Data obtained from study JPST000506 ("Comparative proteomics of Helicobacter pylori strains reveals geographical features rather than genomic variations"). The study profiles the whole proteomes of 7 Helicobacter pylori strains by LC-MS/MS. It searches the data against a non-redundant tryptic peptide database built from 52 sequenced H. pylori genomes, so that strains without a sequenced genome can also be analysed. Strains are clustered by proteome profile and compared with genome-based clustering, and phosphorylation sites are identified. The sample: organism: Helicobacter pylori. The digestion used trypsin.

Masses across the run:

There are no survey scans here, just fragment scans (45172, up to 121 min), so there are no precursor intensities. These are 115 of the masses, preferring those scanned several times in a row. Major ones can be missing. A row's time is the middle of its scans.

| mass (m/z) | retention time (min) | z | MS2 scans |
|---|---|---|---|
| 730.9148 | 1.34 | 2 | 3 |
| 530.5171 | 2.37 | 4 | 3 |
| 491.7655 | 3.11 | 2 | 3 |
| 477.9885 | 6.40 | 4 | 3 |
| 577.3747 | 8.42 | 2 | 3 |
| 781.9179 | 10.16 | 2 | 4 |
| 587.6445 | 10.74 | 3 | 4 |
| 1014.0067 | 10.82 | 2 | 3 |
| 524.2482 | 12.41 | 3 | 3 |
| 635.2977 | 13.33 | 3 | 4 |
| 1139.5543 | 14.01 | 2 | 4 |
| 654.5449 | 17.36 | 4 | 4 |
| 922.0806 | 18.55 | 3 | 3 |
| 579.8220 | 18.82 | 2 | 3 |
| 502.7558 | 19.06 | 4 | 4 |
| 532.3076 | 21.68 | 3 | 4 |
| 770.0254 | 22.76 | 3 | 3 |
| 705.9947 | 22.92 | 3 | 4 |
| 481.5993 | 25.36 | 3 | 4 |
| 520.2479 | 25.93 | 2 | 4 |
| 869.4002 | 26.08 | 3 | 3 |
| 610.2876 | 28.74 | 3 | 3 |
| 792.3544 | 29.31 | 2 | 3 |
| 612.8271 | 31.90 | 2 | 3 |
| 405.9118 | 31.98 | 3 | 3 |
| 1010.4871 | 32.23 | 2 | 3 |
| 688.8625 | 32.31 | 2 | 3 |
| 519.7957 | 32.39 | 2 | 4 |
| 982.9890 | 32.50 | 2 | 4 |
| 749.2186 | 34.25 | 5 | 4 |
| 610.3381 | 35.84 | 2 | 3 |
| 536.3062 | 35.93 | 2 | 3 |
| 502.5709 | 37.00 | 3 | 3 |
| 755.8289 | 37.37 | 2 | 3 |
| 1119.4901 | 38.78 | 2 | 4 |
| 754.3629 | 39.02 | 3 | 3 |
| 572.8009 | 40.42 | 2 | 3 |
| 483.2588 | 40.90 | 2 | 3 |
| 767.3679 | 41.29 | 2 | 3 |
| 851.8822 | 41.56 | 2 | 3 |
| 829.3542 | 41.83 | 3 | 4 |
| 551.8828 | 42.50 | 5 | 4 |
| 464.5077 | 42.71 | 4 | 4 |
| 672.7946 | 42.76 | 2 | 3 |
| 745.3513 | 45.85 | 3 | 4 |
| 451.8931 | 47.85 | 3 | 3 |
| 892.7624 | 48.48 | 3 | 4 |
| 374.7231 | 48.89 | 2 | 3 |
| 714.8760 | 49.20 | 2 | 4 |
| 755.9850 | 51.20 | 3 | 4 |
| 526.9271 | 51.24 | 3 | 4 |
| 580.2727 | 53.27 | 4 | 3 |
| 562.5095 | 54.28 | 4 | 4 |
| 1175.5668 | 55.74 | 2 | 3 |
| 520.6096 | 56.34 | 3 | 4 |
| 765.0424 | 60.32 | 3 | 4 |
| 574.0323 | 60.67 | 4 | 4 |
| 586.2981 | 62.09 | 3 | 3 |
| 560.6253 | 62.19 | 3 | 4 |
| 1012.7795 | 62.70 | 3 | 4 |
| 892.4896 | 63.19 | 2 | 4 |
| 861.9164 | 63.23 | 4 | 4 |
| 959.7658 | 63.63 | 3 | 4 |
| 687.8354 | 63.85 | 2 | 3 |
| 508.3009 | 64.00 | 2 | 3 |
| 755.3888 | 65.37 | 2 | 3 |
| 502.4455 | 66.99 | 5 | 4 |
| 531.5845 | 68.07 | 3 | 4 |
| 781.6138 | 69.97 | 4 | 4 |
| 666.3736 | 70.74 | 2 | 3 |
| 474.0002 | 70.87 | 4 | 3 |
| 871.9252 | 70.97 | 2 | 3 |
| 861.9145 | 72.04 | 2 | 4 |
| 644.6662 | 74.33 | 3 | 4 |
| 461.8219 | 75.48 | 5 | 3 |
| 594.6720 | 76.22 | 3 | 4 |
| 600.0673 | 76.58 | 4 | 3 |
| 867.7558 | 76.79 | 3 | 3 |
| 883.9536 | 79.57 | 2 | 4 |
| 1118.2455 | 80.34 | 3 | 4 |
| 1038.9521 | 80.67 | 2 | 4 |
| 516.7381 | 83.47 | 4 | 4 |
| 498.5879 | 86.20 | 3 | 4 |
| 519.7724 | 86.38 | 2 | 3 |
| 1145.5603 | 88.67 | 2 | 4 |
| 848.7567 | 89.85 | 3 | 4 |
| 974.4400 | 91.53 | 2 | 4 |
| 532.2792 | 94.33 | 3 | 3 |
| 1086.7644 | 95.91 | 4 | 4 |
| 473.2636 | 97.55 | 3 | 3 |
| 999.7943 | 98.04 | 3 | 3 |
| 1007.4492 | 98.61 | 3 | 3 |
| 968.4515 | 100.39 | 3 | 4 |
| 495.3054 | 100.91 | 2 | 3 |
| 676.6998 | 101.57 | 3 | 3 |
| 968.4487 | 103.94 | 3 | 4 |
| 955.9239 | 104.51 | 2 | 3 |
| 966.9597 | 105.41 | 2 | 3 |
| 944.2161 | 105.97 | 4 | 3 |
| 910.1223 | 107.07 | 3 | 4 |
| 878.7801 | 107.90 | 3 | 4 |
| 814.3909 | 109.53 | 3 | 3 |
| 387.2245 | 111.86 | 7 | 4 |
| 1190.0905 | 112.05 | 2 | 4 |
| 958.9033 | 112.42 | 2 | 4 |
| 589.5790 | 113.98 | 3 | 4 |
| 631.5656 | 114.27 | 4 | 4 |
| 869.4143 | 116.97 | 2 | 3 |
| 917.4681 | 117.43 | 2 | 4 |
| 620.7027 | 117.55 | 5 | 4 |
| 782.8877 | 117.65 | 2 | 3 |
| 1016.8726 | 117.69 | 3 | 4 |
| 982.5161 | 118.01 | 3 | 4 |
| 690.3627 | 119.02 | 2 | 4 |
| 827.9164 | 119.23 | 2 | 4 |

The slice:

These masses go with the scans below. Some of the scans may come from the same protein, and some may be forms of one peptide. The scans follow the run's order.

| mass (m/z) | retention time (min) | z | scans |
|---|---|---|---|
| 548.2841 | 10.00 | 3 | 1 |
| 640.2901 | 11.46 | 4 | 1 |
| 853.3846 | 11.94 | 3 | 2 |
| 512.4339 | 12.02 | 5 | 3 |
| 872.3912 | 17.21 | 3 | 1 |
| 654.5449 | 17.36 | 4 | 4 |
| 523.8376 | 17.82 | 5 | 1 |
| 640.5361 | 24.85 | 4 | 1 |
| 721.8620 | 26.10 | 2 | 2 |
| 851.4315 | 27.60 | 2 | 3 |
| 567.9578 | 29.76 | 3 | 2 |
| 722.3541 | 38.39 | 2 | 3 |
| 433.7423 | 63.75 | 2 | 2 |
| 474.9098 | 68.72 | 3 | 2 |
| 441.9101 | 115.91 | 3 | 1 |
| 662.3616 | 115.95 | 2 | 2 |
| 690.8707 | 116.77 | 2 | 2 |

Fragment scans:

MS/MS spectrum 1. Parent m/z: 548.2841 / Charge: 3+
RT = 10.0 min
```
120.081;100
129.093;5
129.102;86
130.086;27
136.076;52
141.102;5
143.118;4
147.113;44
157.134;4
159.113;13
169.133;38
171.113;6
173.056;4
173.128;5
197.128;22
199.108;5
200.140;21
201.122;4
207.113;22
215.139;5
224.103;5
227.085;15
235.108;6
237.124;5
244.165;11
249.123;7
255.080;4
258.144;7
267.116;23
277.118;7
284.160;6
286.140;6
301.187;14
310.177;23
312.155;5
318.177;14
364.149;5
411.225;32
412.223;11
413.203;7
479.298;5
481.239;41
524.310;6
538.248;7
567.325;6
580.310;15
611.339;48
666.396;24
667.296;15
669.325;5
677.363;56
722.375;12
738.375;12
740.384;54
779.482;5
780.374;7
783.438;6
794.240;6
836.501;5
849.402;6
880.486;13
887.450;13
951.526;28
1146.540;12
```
Suggested sequence: AKTPVN[+0.9840]GSFESITYK (confidence 0.90)
Source protein: Polyisoprenoid-binding protein (BB451_01510, A0A0S1XMA8)
Labelled peaks:
immonium F: 120.081
y1-H2O+: 129.102
y6+: 740.384
immonium Y: 136.076
y5+: 611.339
y1+: 147.113
int PV-CO: 169.133
y3+: 411.225
y1-NH3+: 130.086
y2+: 310.177
int SF-CO: 207.113
int PV: 197.128
b2+: 200.140
b3+: 301.187
y7+: 887.450
y6-H2O+: 722.375
b8-H2O+: 738.375
y10+: 1146.540
int TPVN[+0.9840]: 413.203
int FE: 277.118
int FE-CO: 249.123
y4+: 524.310
int SF: 235.108
int TP-CO: 171.113
b3-NH3+: 284.160
int PVN[+0.9840]: 312.155
int SFE: 364.149
int IT: 215.139
b5-H2O+: 479.298
int SI-CO: 173.128
int TP: 199.108
int N[+0.9840]G: 173.056
int SI: 201.122

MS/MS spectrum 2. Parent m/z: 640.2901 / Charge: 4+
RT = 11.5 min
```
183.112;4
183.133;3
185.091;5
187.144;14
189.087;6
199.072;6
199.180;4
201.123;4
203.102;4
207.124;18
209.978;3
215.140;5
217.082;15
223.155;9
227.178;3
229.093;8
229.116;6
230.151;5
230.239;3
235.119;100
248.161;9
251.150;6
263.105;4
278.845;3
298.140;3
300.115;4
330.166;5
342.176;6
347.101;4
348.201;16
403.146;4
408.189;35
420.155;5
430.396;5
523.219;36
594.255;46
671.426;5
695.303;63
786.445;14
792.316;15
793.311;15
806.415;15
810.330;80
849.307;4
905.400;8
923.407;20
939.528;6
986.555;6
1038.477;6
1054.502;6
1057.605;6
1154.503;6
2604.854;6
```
Suggested sequence: PHIQSSHSNHFDFTLDTADC[+57.0215]TK (confidence 0.90)
Source protein: a variant or close relative of Protein VdlD (vdlD, P0A0Q7)
Labelled peaks:
b2+: 235.119
y7+: 810.330
y6+: 695.303
y5+: 594.255
y4+: 523.219
y3+: 408.189
y8+: 923.407
a2+: 207.124
b3+: 348.201
int DT: 217.082
y7-NH3+: 793.311
y7-H2O+: 792.316
int TL-CO: 187.144
y2+: 248.161
int HI-CO: 223.155
y8-H2O+: 905.400
y10-NH3+: 1154.503
int DT-H2O: 199.072
int LD: 229.116
int DT-CO: 189.087
int HI: 251.150
int TLD: 330.166
y2-H2O+: 230.151
int TL: 215.140
int FD: 263.105
int ADC[+57.0215]: 347.101
int LD-CO: 201.123
int DTAD: 403.146

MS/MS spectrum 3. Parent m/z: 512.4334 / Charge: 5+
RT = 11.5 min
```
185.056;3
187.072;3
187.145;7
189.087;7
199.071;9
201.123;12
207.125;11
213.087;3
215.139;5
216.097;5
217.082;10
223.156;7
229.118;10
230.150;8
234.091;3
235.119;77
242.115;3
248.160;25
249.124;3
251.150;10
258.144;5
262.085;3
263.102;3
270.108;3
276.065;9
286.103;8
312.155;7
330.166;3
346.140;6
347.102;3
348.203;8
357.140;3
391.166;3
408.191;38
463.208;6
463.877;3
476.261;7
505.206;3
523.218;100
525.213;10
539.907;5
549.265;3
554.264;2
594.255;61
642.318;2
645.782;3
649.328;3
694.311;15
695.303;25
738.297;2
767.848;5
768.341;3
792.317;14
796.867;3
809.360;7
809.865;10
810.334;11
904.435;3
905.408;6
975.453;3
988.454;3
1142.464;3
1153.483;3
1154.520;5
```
Same neutral mass as scan 2, in a different charge state and at about the same time. Recurring here: scan 2's b2+, b3+, y2+, y3+, y4+, y5+, y6+ and y7+.
Suggested sequence: PHIQSSHSNHFDFTLDTADC[+57.0215]TK (confidence 0.99)
Source protein: a variant or close relative of Protein VdlD (vdlD, P0A0Q7)
Labelled peaks:
y4+: 523.218
b2+: 235.119
y5+: 594.255
y3+: 408.191
y6+: 695.303
y2+: 248.160
b12++: 694.311
y7-H2O+: 792.317
int LD-CO: 201.123
a2+: 207.125
y7+: 810.334
int HI: 251.150
b14-H2O++ M+1: 809.865
int LD: 229.118
int DT: 217.082
int DT-H2O: 199.071
int DC[+57.0215]: 276.065
y2-H2O+: 230.150
b3+: 348.203
b14-H2O++: 809.360
b4+: 476.261
int TL-CO: 187.145
int DT-CO: 189.087
int TLD-H2O: 312.155
int HI-CO: 223.156
b12+++: 463.208
y8-H2O+: 905.408
b13++: 767.848
int TL: 215.139
int QS: 216.097
int C[+57.0215]T: 262.085
int FD: 263.102
y4-H2O+: 505.206
int FT: 249.124
int ADC[+57.0215]: 347.102
y3-NH3+: 391.166
int AD: 187.072
int C[+57.0215]T-CO: 234.091
b9+: 988.454
int TLD: 330.166

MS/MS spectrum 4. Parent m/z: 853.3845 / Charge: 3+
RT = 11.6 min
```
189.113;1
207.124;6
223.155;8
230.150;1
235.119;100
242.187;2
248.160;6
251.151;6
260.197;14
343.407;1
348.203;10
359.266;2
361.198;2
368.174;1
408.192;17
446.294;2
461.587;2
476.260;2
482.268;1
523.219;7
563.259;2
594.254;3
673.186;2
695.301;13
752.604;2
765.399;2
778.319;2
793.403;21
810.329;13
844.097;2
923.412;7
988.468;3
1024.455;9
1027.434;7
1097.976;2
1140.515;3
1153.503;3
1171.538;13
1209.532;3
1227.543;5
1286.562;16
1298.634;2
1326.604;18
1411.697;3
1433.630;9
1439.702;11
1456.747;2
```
Same neutral mass as scan 2, at another charge and at about the same time. The peaks in common include that scan's b3+, y2+, y3+, y4+, y5+, y6+, y7+ and y8+.
Suggested sequence: PHIQSSHSNHFDFTLDTADC[+57.0215]TK (confidence 0.99)
Source protein: a variant or close relative of Protein VdlD (vdlD, P0A0Q7)
Labelled peaks:
b2+: 235.119
y3+: 408.192
y11+: 1286.562
y6+: 695.301
y10+: 1171.538
y7+: 810.329
b3+: 348.203
y9+: 1024.455
y12+: 1433.630
int HI-CO: 223.155
y8+: 923.412
y4+: 523.219
a2+: 207.124
y2+: 248.160
int HI: 251.151
y10-H2O+: 1153.503
y5+: 594.254
b9+: 988.468
b4+: 476.260
b10++: 563.259
y2-H2O+: 230.150

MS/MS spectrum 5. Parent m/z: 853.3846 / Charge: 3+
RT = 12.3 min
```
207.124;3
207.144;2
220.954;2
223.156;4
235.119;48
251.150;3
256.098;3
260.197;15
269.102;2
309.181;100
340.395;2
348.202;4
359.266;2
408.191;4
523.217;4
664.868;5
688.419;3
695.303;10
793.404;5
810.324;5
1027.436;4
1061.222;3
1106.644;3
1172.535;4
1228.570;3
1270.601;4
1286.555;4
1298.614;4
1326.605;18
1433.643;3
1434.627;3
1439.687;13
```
The same precursor as scan 4. The peaks in common include that scan's b2+, b3+, y3+, y4+, y6+, y7+ and y11+.
Suggested sequence: PHIQSSHSNHFDFTLDTADC[+57.0215]TK (confidence 0.90)
Source protein: a variant or close relative of Protein VdlD (vdlD, P0A0Q7)
Labelled peaks:
b2+: 235.119
y6+: 695.303
y7+: 810.324
b3+: 348.202
y4+: 523.217
y11+: 1286.555
y3+: 408.191
a2+: 207.124

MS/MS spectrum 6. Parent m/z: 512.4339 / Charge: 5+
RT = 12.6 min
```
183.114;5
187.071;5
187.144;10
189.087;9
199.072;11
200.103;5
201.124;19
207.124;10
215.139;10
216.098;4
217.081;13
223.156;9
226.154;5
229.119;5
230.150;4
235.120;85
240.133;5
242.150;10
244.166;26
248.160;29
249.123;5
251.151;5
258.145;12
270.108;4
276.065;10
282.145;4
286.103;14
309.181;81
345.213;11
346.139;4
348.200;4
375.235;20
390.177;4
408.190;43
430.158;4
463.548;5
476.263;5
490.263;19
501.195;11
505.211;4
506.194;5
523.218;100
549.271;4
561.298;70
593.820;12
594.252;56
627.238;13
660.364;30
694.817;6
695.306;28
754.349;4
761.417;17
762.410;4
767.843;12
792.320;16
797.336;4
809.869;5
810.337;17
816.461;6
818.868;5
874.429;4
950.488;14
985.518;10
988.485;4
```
The same neutral mass as scan 5, in a different charge state and at about the same time. The peaks in common include that scan's b2+, b3+, y3+, y4+, y6+ and y7+.
Suggested sequence: PHIQSSHSNHFDFTLDTADC[+57.0215]TK (confidence 0.99)
Source protein: a variant or close relative of Protein VdlD (vdlD, P0A0Q7)
Labelled peaks:
y4+: 523.218
b2+: 235.120
y5+: 594.252
y3+: 408.190
y2+: 248.160
y6+: 695.306
int LD-CO: 201.124
y7+: 810.337
y7-H2O+: 792.320
int DT: 217.081
b13++: 767.843
int DT-H2O: 199.072
int DC[+57.0215]: 276.065
int TL: 215.139
a2+: 207.124
int TL-CO: 187.144
int IQ: 242.150
int DT-CO: 189.087
int HI-CO: 223.156
int AD: 187.071
b14-NH3++: 809.869
int FT: 249.123
b4+: 476.263
int HI: 251.151
int LD: 229.119
y4-NH3+: 506.194
y4-H2O+: 505.211
b5++: 282.145
int QS: 216.098
y2-H2O+: 230.150
y3-H2O+: 390.177
b8+: 874.429
b3+: 348.200

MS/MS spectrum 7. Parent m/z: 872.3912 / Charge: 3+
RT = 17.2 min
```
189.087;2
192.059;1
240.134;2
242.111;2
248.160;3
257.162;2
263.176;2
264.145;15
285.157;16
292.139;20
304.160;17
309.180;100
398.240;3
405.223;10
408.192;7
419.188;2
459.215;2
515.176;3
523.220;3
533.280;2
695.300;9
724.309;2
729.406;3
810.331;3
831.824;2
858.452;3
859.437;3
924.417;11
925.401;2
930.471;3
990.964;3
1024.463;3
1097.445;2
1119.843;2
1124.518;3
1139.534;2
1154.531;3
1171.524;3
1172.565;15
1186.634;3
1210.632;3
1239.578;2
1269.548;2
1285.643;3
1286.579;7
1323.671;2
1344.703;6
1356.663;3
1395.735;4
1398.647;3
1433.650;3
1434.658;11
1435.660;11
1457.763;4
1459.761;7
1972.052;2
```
Suggested sequence: [+57.0215]-PHIQSSHSNHFDFTLDTADC[+57.0215]TK (confidence 0.50) / PH[+57.0215]IQSSHSNHFDFTLDTADC[+57.0215]TK (confidence 0.25)
The site of the modification is ambiguous.
Source protein: a variant or close relative of Protein VdlD (vdlD, P0A0Q7), if the peptide is right
Labelled peaks for the first candidate:
b2+: 292.139
a2+: 264.145
b3+: 405.223
y6+: 695.300
y11+: 1286.579
y3+: 408.192
y7+: 810.331
y2+: 248.160
y10+: 1171.524
y9+: 1024.463
y12+: 1433.650
y4+: 523.220
y11-NH3+: 1269.548
b4+: 533.280
y19-NH3++: 1097.445

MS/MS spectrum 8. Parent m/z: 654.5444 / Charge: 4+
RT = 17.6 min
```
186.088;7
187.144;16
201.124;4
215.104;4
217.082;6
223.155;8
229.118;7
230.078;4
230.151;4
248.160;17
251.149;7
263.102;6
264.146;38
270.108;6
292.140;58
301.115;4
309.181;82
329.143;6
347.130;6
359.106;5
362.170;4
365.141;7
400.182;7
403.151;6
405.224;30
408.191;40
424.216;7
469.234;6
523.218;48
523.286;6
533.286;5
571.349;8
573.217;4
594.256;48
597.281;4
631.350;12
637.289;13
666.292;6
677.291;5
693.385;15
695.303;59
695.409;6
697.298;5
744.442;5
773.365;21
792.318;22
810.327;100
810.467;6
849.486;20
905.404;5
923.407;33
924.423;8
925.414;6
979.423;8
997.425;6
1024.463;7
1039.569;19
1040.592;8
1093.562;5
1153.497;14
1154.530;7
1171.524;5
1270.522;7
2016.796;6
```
Relative to scan 6, the neutral mass is about 57.02 Da heavier. The peaks in common include that scan's y2+, y3+, y4+, y5+, y6+ and y7+. Moved by the same mass: scan 6's b2+ to 292.140, b3+ to 405.224, b4+ to 533.286.
Suggested sequence: [+57.0215]-PHIQSSHSNHFDFTLDTADC[+57.0215]TK (confidence 0.60) / PH[+57.0215]IQSSHSNHFDFTLDTADC[+57.0215]TK (confidence 0.10)
The site of the modification is ambiguous.
Source protein: a variant or close relative of Protein VdlD (vdlD, P0A0Q7), if the peptide is right
Labelled peaks for the first candidate:
y7+: 810.327
y6+: 695.303
b2+: 292.140
y4+: 523.218
y5+: 594.256
y3+: 408.191
a2+: 264.146
y8+: 923.407
b3+: 405.224
y7-H2O+: 792.318
y2+: 248.160
int HI-CO: 223.155
y9+: 1024.463
int HI: 251.149
int LD: 229.118
int DT: 217.082
int FD: 263.102
y8-H2O+: 905.404
b4+: 533.286
y10+: 1171.524
y6-H2O+: 677.291
int LD-CO: 201.124
y2-H2O+: 230.151

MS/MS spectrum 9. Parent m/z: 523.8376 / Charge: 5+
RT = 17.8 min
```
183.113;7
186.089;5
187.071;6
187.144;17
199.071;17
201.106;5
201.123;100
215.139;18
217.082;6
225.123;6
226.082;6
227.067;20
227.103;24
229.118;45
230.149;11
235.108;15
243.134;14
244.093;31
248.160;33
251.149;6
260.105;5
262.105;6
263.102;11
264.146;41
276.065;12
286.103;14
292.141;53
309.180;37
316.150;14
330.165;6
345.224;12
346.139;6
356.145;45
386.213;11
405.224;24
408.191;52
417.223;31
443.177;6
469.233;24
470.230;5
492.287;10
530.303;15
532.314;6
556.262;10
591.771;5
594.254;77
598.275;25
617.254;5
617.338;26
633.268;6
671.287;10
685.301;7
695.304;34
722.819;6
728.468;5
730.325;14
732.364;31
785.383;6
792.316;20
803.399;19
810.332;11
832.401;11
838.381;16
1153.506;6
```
Suggested sequence: [+57.0215]-PHIQSSHSNHFDFTLDTADC[+57.0215]TK (confidence 0.30) / PH[+57.0215]IQSSHSNHFDFTLDTADC[+57.0215]TK (confidence 0.10)
The site of the modification is ambiguous.
Source protein: a variant or close relative of Protein VdlD (vdlD, P0A0Q7), if the peptide is right
Labelled peaks for the first candidate:
y5+: 594.254
b2+: 292.141
y3+: 408.191
a2+: 264.146
y6+: 695.304
y2+: 248.160
b3+: 405.224
y7-H2O+: 792.316
y7+: 810.332
y2-H2O+: 230.149
y10-H2O+: 1153.506
int TLD: 330.165
b12++: 722.819
b10++: 591.771

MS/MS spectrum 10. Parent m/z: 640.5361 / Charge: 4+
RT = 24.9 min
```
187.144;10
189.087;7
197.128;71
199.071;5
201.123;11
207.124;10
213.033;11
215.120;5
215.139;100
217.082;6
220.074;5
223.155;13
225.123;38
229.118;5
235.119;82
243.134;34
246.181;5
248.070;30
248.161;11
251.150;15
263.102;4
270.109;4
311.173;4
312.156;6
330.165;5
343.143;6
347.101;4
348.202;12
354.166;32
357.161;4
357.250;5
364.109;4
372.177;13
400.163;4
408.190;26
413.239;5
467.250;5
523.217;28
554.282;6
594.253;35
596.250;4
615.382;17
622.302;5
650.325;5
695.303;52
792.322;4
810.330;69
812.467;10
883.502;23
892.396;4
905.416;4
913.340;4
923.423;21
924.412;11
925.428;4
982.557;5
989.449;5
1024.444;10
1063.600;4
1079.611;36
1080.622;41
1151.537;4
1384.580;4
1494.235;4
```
Compared with scan 6, the neutral mass is about 0.98 Da heavier. Shared peaks include that scan's b2+, b3+, y2+, y3+, y4+, y5+, y6+ and y7+.
Suggested sequence: PHIQSSHSN[+0.9840]HFDFTLDTADC[+57.0215]TK (confidence 0.90)
Source protein: a variant or close relative of Protein VdlD (vdlD, P0A0Q7)
Labelled peaks:
b2+: 235.119
y7+: 810.330
y6+: 695.303
y5+: 594.253
y4+: 523.217
y3+: 408.190
y8+: 923.423
b3+: 348.202
b16-NH3++: 924.412
y2+: 248.161
a2+: 207.124
int TLD-H2O: 312.156
int TLD: 330.165
b6+: 650.325
b9+: 989.449
int ADC[+57.0215]: 347.101
y7-H2O+: 792.322
int N[+0.9840]HF: 400.163

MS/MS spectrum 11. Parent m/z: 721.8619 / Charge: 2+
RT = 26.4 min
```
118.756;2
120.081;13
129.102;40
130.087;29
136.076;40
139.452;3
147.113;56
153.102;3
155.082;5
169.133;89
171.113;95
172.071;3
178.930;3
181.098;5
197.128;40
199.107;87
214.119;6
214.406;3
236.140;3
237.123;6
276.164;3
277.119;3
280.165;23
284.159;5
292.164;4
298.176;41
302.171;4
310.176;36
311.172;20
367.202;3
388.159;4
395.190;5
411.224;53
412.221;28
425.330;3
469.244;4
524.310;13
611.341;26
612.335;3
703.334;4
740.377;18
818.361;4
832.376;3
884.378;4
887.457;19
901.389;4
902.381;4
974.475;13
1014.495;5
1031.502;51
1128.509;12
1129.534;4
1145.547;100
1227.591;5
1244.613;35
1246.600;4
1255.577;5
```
Compared with scan 1, this peptide measures about 200.12 Da lighter. The peaks in common include that scan's y1+, y2+, y3+, y4+, y5+, y6+ and y7+.
Suggested sequence: TPVNGSFESITYK (confidence 0.99)
Source protein: Polyisoprenoid-binding protein (BB451_01510, A0A0S1XMA8)
Labelled peaks:
y10+: 1145.547
a2+: 171.113
int PV-CO: 169.133
b2+: 199.107
y1+: 147.113
y3+: 411.224
y9+: 1031.502
b3+: 298.176
int PV: 197.128
immonium Y: 136.076
y1-H2O+: 129.102
y2+: 310.176
y11+: 1244.613
y1-NH3+: 130.087
b4+: 412.221
y5+: 611.341
b3-H2O+: 280.165
int PVN: 311.172
y7+: 887.457
y6+: 740.377
immonium F: 120.081
y8+: 974.475
y4+: 524.310
y10-NH3+: 1128.509
int VN: 214.119
b2-H2O+: 181.098
int SIT-H2O: 284.159
y11-NH3+: 1227.591
b10-H2O+: 1014.495
b4-NH3+: 395.190
b5+: 469.244
b7+: 703.334
int SIT: 302.171
y2-H2O+: 292.164
b9-NH3+: 902.381
int FE: 277.119
b8+: 832.376
int NG: 172.071

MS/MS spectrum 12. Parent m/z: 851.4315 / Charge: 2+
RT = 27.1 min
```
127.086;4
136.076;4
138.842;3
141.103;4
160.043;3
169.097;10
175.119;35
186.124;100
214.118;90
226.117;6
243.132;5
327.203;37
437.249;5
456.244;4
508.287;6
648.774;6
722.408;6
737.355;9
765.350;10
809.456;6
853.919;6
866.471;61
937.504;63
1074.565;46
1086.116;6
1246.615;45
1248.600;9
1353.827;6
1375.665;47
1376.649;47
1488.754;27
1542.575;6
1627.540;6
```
Suggested sequence: NVIEGDHAGSLTAYVR (confidence 0.99)
Source protein: Polyisoprenoid-binding protein (BB451_01510, A0A0S1XMA8)
Labelled peaks:
a2+: 186.124
b2+: 214.118
y9+: 937.504
y8+: 866.471
y13+: 1375.665
y10+: 1074.565
y12+: 1246.615
b3+: 327.203
y1+: 175.119
y14+: 1488.754
b7+: 765.350
a7+: 737.355
b13-NH3+: 1248.600
y6+: 722.408
y7+: 809.456
y4+: 508.287
int IE: 243.132
y3+: 437.249
b4+: 456.244
immonium Y: 136.076

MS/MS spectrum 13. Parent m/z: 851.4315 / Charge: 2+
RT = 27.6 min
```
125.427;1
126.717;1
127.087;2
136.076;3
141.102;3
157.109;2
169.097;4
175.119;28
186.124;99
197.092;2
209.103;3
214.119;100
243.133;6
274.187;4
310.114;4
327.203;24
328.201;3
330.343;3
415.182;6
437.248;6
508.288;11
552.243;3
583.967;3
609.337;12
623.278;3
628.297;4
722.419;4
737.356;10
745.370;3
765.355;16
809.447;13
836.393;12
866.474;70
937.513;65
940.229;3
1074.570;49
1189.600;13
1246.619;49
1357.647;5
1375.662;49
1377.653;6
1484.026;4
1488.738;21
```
Same precursor as scan 12. The peaks in common include scan 12's y6+, y7+, y8+, y9+, y10+, y12+, y13+ and y14+.
Suggested sequence: NVIEGDHAGSLTAYVR (confidence 0.99)
Source protein: Polyisoprenoid-binding protein (BB451_01510, A0A0S1XMA8)
Labelled peaks:
b2+: 214.119
a2+: 186.124
y8+: 866.474
y9+: 937.513
y10+: 1074.570
y13+: 1375.662
y12+: 1246.619
y1+: 175.119
b3+: 327.203
y14+: 1488.738
b7+: 765.355
y7+: 809.447
y11+: 1189.600
y5+: 609.337
b8+: 836.393
y4+: 508.288
a7+: 737.356
int IEGD: 415.182
y3+: 437.248
int IE: 243.133
y13-H2O+: 1357.647
int GDH: 310.114
b6+: 628.297
y2+: 274.187
y6+: 722.419
immonium Y: 136.076
int HA: 209.103
b2-NH3+: 197.092
y1-H2O+: 157.109

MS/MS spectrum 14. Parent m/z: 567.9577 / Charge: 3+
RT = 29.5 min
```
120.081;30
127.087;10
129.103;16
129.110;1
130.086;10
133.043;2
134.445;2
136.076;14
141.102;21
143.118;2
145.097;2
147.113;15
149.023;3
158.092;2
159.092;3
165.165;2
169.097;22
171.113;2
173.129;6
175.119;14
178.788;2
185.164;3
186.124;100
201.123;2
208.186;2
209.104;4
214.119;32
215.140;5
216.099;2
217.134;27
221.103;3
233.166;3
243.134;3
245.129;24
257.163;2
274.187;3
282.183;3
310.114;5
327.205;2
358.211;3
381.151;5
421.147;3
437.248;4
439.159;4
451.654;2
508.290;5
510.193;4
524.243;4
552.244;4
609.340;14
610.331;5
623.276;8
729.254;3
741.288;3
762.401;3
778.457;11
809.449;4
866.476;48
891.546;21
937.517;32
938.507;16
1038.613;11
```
Same neutral mass as scan 12, at another charge, but 2 min later. Recurring here: scan 12's b2+, b3+, y1+, y3+, y4+, y7+, y8+ and y9+.
Suggested sequence: NVIEGDHAGSLTAYVR (confidence 0.99)
Source protein: Polyisoprenoid-binding protein (BB451_01510, A0A0S1XMA8)
Labelled peaks:
a2+: 186.124
y8+: 866.476
y9+: 937.517
b2+: 214.119
y5+: 609.340
immonium Y: 136.076
y1+: 175.119
int SL-CO: 173.129
int GDH: 310.114
y4+: 508.290
int LT: 215.140
int GDHA: 381.151
y3+: 437.248
int HA: 209.104
y7+: 809.449
int EGDH: 439.159
int IE: 243.134
y2+: 274.187
int AGS: 216.099
int SL: 201.123
y2-NH3+: 257.163
b3+: 327.205
y1-NH3+: 158.092

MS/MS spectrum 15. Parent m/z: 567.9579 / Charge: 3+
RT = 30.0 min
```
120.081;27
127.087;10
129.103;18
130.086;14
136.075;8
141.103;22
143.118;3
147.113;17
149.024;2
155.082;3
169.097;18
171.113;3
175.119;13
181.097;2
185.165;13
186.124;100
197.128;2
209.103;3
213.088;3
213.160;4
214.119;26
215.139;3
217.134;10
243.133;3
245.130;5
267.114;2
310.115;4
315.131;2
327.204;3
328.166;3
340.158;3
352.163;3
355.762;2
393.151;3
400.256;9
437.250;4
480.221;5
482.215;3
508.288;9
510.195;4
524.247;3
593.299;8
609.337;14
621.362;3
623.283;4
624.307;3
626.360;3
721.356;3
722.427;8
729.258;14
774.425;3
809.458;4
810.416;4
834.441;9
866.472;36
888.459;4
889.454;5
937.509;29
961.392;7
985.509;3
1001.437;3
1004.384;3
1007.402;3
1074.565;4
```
Same precursor as scan 14. Recurring here: that scan's b3+, y1+, y3+, y4+, y5+, y7+, y8+ and y9+.
Suggested sequence: NVIEGDHAGSLTAYVR (confidence 0.99)
Source protein: Polyisoprenoid-binding protein (BB451_01510, A0A0S1XMA8)
Labelled peaks:
a2+: 186.124
y8+: 866.472
y9+: 937.509
b2+: 214.119
y5+: 609.337
y1+: 175.119
int VI-CO: 185.165
y4+: 508.288
y6+: 722.427
immonium Y: 136.075
y7+: 809.458
y3+: 437.250
int VI: 213.160
int GDH: 310.115
y10+: 1074.565
int LT: 215.139
b3+: 327.204
b13-H2O++: 624.307
int HA: 209.103
int IE: 243.133
b10-NH3++: 482.215
int LT-H2O: 197.128

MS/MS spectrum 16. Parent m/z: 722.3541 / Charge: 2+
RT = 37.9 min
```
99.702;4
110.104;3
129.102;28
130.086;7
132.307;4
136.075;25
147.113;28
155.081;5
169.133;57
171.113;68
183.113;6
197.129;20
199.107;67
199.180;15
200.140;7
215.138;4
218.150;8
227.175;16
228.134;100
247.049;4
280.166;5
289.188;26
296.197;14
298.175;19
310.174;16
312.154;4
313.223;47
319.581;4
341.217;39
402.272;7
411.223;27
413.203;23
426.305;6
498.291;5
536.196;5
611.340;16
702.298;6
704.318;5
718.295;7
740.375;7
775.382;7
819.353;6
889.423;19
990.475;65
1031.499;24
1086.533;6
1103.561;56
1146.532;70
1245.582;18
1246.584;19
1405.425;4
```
Compared with scan 11, the neutral mass is about 0.98 Da heavier. Recurring here: scan 11's b2+, b3+, y1+, y2+, y3+, y5+, y6+ and y9+. Shifted by that mass: scan 11's b4+ to 413.203, b7+ to 704.318, y10+ to 1146.532, y11+ to 1245.582.
Suggested sequence: TPVN[+0.9840]GSFESITYK (confidence 0.99)
Source protein: Polyisoprenoid-binding protein (BB451_01510, A0A0S1XMA8)
Labelled peaks:
y10+: 1146.532
a2+: 171.113
b2+: 199.107
int PV-CO: 169.133
y1+: 147.113
y1-H2O+: 129.102
y3+: 411.223
immonium Y: 136.075
y9+: 1031.499
b4+: 413.203
int PV: 197.129
y11+ M+1: 1246.584
b3+: 298.175
y11+: 1245.582
y5+: 611.340
y2+: 310.174
y6+: 740.375
y1-NH3+: 130.086
b3-H2O+: 280.166
b7+: 704.318
int PVN[+0.9840]: 312.154
int IT: 215.138

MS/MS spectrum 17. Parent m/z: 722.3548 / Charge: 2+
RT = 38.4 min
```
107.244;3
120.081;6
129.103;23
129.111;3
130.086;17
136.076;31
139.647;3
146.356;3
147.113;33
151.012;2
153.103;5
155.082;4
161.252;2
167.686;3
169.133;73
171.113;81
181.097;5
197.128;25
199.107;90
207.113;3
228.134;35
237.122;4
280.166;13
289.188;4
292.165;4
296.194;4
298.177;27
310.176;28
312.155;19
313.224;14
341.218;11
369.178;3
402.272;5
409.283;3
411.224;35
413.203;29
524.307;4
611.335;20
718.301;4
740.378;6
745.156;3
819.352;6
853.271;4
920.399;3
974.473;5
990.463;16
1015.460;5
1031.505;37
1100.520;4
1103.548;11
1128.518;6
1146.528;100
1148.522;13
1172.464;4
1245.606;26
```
The same precursor as scan 16. Recurring here: scan 16's y1+, y2+, y3+, y5+, y6+, y9+, y10+ and y11+.
Suggested sequence: TPVN[+0.9840]GSFESITYK (confidence 0.99)
Source protein: Polyisoprenoid-binding protein (BB451_01510, A0A0S1XMA8)
Labelled peaks:
y10+: 1146.528
b2+: 199.107
a2+: 171.113
int PV-CO: 169.133
y9+: 1031.505
y3+: 411.224
y1+: 147.113
immonium Y: 136.076
b4+: 413.203
y2+: 310.176
b3+: 298.177
y11+: 1245.606
int PV: 197.128
y1-H2O+: 129.103
y5+: 611.335
int PVN[+0.9840]: 312.155
y1-NH3+: 130.086
b3-H2O+: 280.166
immonium F: 120.081
y10-H2O+: 1128.518
y6+: 740.378
b2-H2O+: 181.097
y8+: 974.473
y4+: 524.307
y2-H2O+: 292.165
int PVN[+0.9840]G: 369.178
b9+: 920.399

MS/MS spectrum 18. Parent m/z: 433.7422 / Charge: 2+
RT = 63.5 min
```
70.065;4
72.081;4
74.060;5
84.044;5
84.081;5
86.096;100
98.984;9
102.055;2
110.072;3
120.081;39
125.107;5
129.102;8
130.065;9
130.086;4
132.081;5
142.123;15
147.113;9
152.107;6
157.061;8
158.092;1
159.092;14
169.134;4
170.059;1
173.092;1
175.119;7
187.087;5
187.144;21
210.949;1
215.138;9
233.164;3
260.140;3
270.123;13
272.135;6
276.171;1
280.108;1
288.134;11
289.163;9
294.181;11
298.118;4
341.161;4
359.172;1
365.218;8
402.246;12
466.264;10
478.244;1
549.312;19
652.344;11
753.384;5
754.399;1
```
Suggested sequence: LTWTAFK (confidence 0.99)
Source protein: Polyisoprenoid-binding protein (BB451_01510, A0A0S1XMA8)
Labelled peaks:
immonium L/I: 86.096
immonium F: 120.081
a2+: 187.144
immonium W: 159.092
int TW-H2O: 270.123
y2+: 294.181
int TW: 288.134
y5+: 652.344
y4+: 466.264
y1+: 147.113
b2+: 215.138
y3+: 365.218
y1-H2O+: 129.102
immonium T: 74.060
y6+: 753.384
immonium K-NH3: 84.081
y1-NH3+: 130.086
int WTA-H2O: 341.161
int TW-CO: 260.140
int TA: 173.092
int WTA: 359.172
y2-H2O+: 276.171

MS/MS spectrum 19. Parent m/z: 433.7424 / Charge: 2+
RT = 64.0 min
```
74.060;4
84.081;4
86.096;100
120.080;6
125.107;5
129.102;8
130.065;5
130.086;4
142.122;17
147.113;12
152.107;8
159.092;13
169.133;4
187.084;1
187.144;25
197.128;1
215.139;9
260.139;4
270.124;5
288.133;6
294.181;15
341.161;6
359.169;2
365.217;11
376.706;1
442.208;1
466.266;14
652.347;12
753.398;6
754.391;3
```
The same precursor as scan 18. The peaks in common include that scan's b2+, y1+, y2+, y3+, y4+, y5+ and y6+.
Suggested sequence: LTWTAFK (confidence 0.99)
Source protein: Polyisoprenoid-binding protein (BB451_01510, A0A0S1XMA8)
Labelled peaks:
immonium L/I: 86.096
a2+: 187.144
y2+: 294.181
y4+: 466.266
immonium W: 159.092
y1+: 147.113
y5+: 652.347
y3+: 365.217
b2+: 215.139
y1-H2O+: 129.102
int WTA-H2O: 341.161
y6+: 753.398
int TW: 288.133
immonium F: 120.080
int TW-H2O: 270.124
immonium K-NH3: 84.081
int TW-CO: 260.139
immonium T: 74.060
y1-NH3+: 130.086
int WTA: 359.169
b2-H2O+: 197.128

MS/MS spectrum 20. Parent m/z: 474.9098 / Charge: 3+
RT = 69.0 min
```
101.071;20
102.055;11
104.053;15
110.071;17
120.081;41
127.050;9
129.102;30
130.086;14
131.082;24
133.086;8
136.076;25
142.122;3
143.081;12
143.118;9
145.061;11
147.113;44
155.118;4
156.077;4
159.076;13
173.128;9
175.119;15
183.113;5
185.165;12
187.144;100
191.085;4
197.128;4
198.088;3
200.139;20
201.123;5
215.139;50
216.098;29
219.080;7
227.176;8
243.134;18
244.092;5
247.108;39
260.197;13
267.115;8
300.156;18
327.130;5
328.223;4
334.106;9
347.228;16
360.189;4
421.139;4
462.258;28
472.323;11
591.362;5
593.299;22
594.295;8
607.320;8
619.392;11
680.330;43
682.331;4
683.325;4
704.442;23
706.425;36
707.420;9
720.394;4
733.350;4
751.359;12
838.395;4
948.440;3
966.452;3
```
Suggested sequence: TLLEGASASMDSLK (confidence 0.99)
Source protein: Polyisoprenoid-binding protein (BB451_01510, A0A0S1XMA8)
Labelled peaks:
a2+: 187.144
b2+: 215.139
y1+: 147.113
y6+: 680.330
y1-H2O+: 129.102
int GAS: 216.098
y4+: 462.258
y5+: 593.299
int LEG: 300.156
y3+: 347.228
immonium M: 104.053
y1-NH3+: 130.086
y2+: 260.197
y7+: 751.359
immonium E: 102.055
int SMD: 334.106
y8+: 838.395
b3+: 328.223
y7-H2O+: 733.350
int SMDS: 421.139
b2-H2O+: 197.128
y10+: 966.452
y10-H2O+: 948.440
int GAS-H2O: 198.088

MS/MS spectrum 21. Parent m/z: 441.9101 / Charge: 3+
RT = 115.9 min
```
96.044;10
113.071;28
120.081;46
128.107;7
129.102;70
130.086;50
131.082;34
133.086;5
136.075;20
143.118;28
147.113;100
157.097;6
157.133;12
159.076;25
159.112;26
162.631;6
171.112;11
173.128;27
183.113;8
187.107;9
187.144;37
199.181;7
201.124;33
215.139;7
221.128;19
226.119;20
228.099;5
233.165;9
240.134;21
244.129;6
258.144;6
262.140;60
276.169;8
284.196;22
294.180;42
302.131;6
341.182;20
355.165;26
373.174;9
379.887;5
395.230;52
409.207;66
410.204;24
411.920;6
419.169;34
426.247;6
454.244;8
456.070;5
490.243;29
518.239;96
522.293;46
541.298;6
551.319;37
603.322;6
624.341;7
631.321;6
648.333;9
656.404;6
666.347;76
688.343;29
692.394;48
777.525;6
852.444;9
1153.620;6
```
Suggested sequence: GTVTLSVDGVTFK (confidence 0.99)
Source protein: Protein VdlD (vdlD, P0A0Q7)
Labelled peaks:
y1+: 147.113
y6+: 666.347
y1-H2O+: 129.102
y3+: 395.230
y1-NH3+: 130.086
immonium F: 120.081
y2+: 294.180
y5+: 551.319
a2+: 131.082
b2+: 159.076
b3-H2O+: 240.134
b4-H2O+: 341.182
y6-H2O+: 648.333
y8+: 852.444
int DGVT: 373.174
y2-H2O+: 276.169
b6-H2O+: 541.298
b3+: 258.144

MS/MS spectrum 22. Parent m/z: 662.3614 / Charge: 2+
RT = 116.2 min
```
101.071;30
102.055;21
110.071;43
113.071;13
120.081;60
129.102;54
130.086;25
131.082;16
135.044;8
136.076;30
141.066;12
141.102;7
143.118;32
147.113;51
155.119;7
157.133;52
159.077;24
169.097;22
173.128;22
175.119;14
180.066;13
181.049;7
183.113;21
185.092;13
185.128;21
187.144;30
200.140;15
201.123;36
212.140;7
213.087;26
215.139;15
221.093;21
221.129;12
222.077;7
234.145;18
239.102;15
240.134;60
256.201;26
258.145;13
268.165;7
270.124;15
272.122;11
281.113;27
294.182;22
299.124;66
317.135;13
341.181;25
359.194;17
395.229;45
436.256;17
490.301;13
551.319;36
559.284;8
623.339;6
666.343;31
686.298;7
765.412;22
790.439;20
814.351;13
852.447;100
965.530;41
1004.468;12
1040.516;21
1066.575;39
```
Same neutral mass as scan 21, at another charge and at about the same time. Shared peaks include that scan's b2+, b3+, y1+, y2+, y3+, y5+, y6+ and y8+.
Suggested sequence: GTVTLSVDGVTFK (confidence 0.99)
Source protein: Protein VdlD (vdlD, P0A0Q7)
Labelled peaks:
y8+: 852.447
immonium F: 120.081
b3-H2O+: 240.134
y1-H2O+: 129.102
y1+: 147.113
y3+: 395.229
y9+: 965.530
y10+: 1066.575
y5+: 551.319
int TV: 201.123
y6+: 666.343
int TL-CO: 187.144
y1-NH3+: 130.086
b4-H2O+: 341.181
b2+: 159.077
y2+: 294.182
int TV-CO: 173.128
y7+: 765.412
int TV-H2O: 183.113
b4+: 359.194
a2+: 131.082
int TL: 215.139
b3+: 258.145
b2-H2O+: 141.066
int VDG: 272.122

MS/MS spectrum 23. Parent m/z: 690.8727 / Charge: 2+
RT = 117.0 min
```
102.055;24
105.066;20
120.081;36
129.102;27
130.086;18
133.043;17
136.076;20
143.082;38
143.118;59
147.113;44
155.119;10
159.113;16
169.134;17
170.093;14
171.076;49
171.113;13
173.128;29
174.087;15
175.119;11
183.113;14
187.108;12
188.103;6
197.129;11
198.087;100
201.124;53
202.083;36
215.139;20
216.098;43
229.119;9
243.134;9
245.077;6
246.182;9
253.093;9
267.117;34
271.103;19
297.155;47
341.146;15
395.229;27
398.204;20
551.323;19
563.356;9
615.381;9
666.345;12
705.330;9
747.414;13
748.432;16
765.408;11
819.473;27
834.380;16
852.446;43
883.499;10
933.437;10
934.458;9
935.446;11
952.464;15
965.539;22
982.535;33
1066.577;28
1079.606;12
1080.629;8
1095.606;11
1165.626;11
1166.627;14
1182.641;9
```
Compared with scan 21, this peptide measures about 57.02 Da heavier. Shared peaks include that scan's y1+, y3+, y5+, y6+ and y8+. Moved by the same mass: that scan's b2+ to 216.098.
Suggested sequence: [+57.0215]-GTVTLSVDGVTFK (confidence 0.65)
Source protein: Protein VdlD (vdlD, P0A0Q7), if the peptide is right
Labelled peaks:
b2-H2O+: 198.087
b3-H2O+: 297.155
y1+: 147.113
b2+: 216.098
y8+: 852.446
immonium F: 120.081
y10+: 1066.577
y3+: 395.229
y1-H2O+: 129.102
y9+: 965.539
b4-H2O+: 398.204
y5+: 551.323
y1-NH3+: 130.086
y6+: 666.345
y7+: 765.408
a2+: 188.103

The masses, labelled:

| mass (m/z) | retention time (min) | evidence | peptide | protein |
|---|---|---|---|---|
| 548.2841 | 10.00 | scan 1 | AKTPVN[+0.9840]GSFESITYK | Polyisoprenoid-binding protein (A0A0S1XMA8) |
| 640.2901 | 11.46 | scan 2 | PHIQSSHSNHFDFTLDTADC[+57.0215]TK | a variant or close relative of vdlD |
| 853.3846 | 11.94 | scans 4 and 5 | PHIQSSHSNHFDFTLDTADC[+57.0215]TK | a variant or close relative of vdlD |
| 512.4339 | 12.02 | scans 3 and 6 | PHIQSSHSNHFDFTLDTADC[+57.0215]TK | a variant or close relative of vdlD |
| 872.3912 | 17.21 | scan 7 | [+57.0215]-PHIQSSHSNHFDFTLDTADC[+57.0215]TK (only a guess) | a variant or close relative of vdlD, if the peptide is right |
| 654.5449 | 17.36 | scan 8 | [+57.0215]-PHIQSSHSNHFDFTLDTADC[+57.0215]TK (uncertain) | a variant or close relative of vdlD, if the peptide is right |
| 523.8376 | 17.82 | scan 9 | [+57.0215]-PHIQSSHSNHFDFTLDTADC[+57.0215]TK (only a guess) | a variant or close relative of vdlD, if the peptide is right |
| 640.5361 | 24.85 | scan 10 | PHIQSSHSN[+0.9840]HFDFTLDTADC[+57.0215]TK | a variant or close relative of vdlD |
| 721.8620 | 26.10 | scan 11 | TPVNGSFESITYK | Polyisoprenoid-binding protein (A0A0S1XMA8) |
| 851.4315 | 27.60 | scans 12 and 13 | NVIEGDHAGSLTAYVR | Polyisoprenoid-binding protein (A0A0S1XMA8) |
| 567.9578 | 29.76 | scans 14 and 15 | NVIEGDHAGSLTAYVR | Polyisoprenoid-binding protein (A0A0S1XMA8) |
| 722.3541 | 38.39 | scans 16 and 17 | TPVN[+0.9840]GSFESITYK | Polyisoprenoid-binding protein (A0A0S1XMA8) |
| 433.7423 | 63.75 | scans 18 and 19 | LTWTAFK | Polyisoprenoid-binding protein (A0A0S1XMA8) |
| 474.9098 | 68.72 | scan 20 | TLLEGASASMDSLK | Polyisoprenoid-binding protein (A0A0S1XMA8) |
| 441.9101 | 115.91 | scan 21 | GTVTLSVDGVTFK | vdlD |
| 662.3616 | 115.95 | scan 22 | GTVTLSVDGVTFK | vdlD |
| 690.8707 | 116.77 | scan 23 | [+57.0215]-GTVTLSVDGVTFK (uncertain) | vdlD, if the peptide is right |

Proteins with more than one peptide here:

- Scans 1, 11, 12, 13, 14, 15, 16, 17, 18, 19 and 20: 5 peptides of Polyisoprenoid-binding protein (BB451_01510, A0A0S1XMA8). These scans cover residues 27-33, 36-50, 60-73 and 104-119 of its 184 residues.
- Scans 2, 3, 4, 5, 6, 10, 21 and 22: 2 peptides of Protein VdlD (vdlD, P0A0Q7) or of its close relatives. Scans 7, 8, 9 and 23 may belong here too.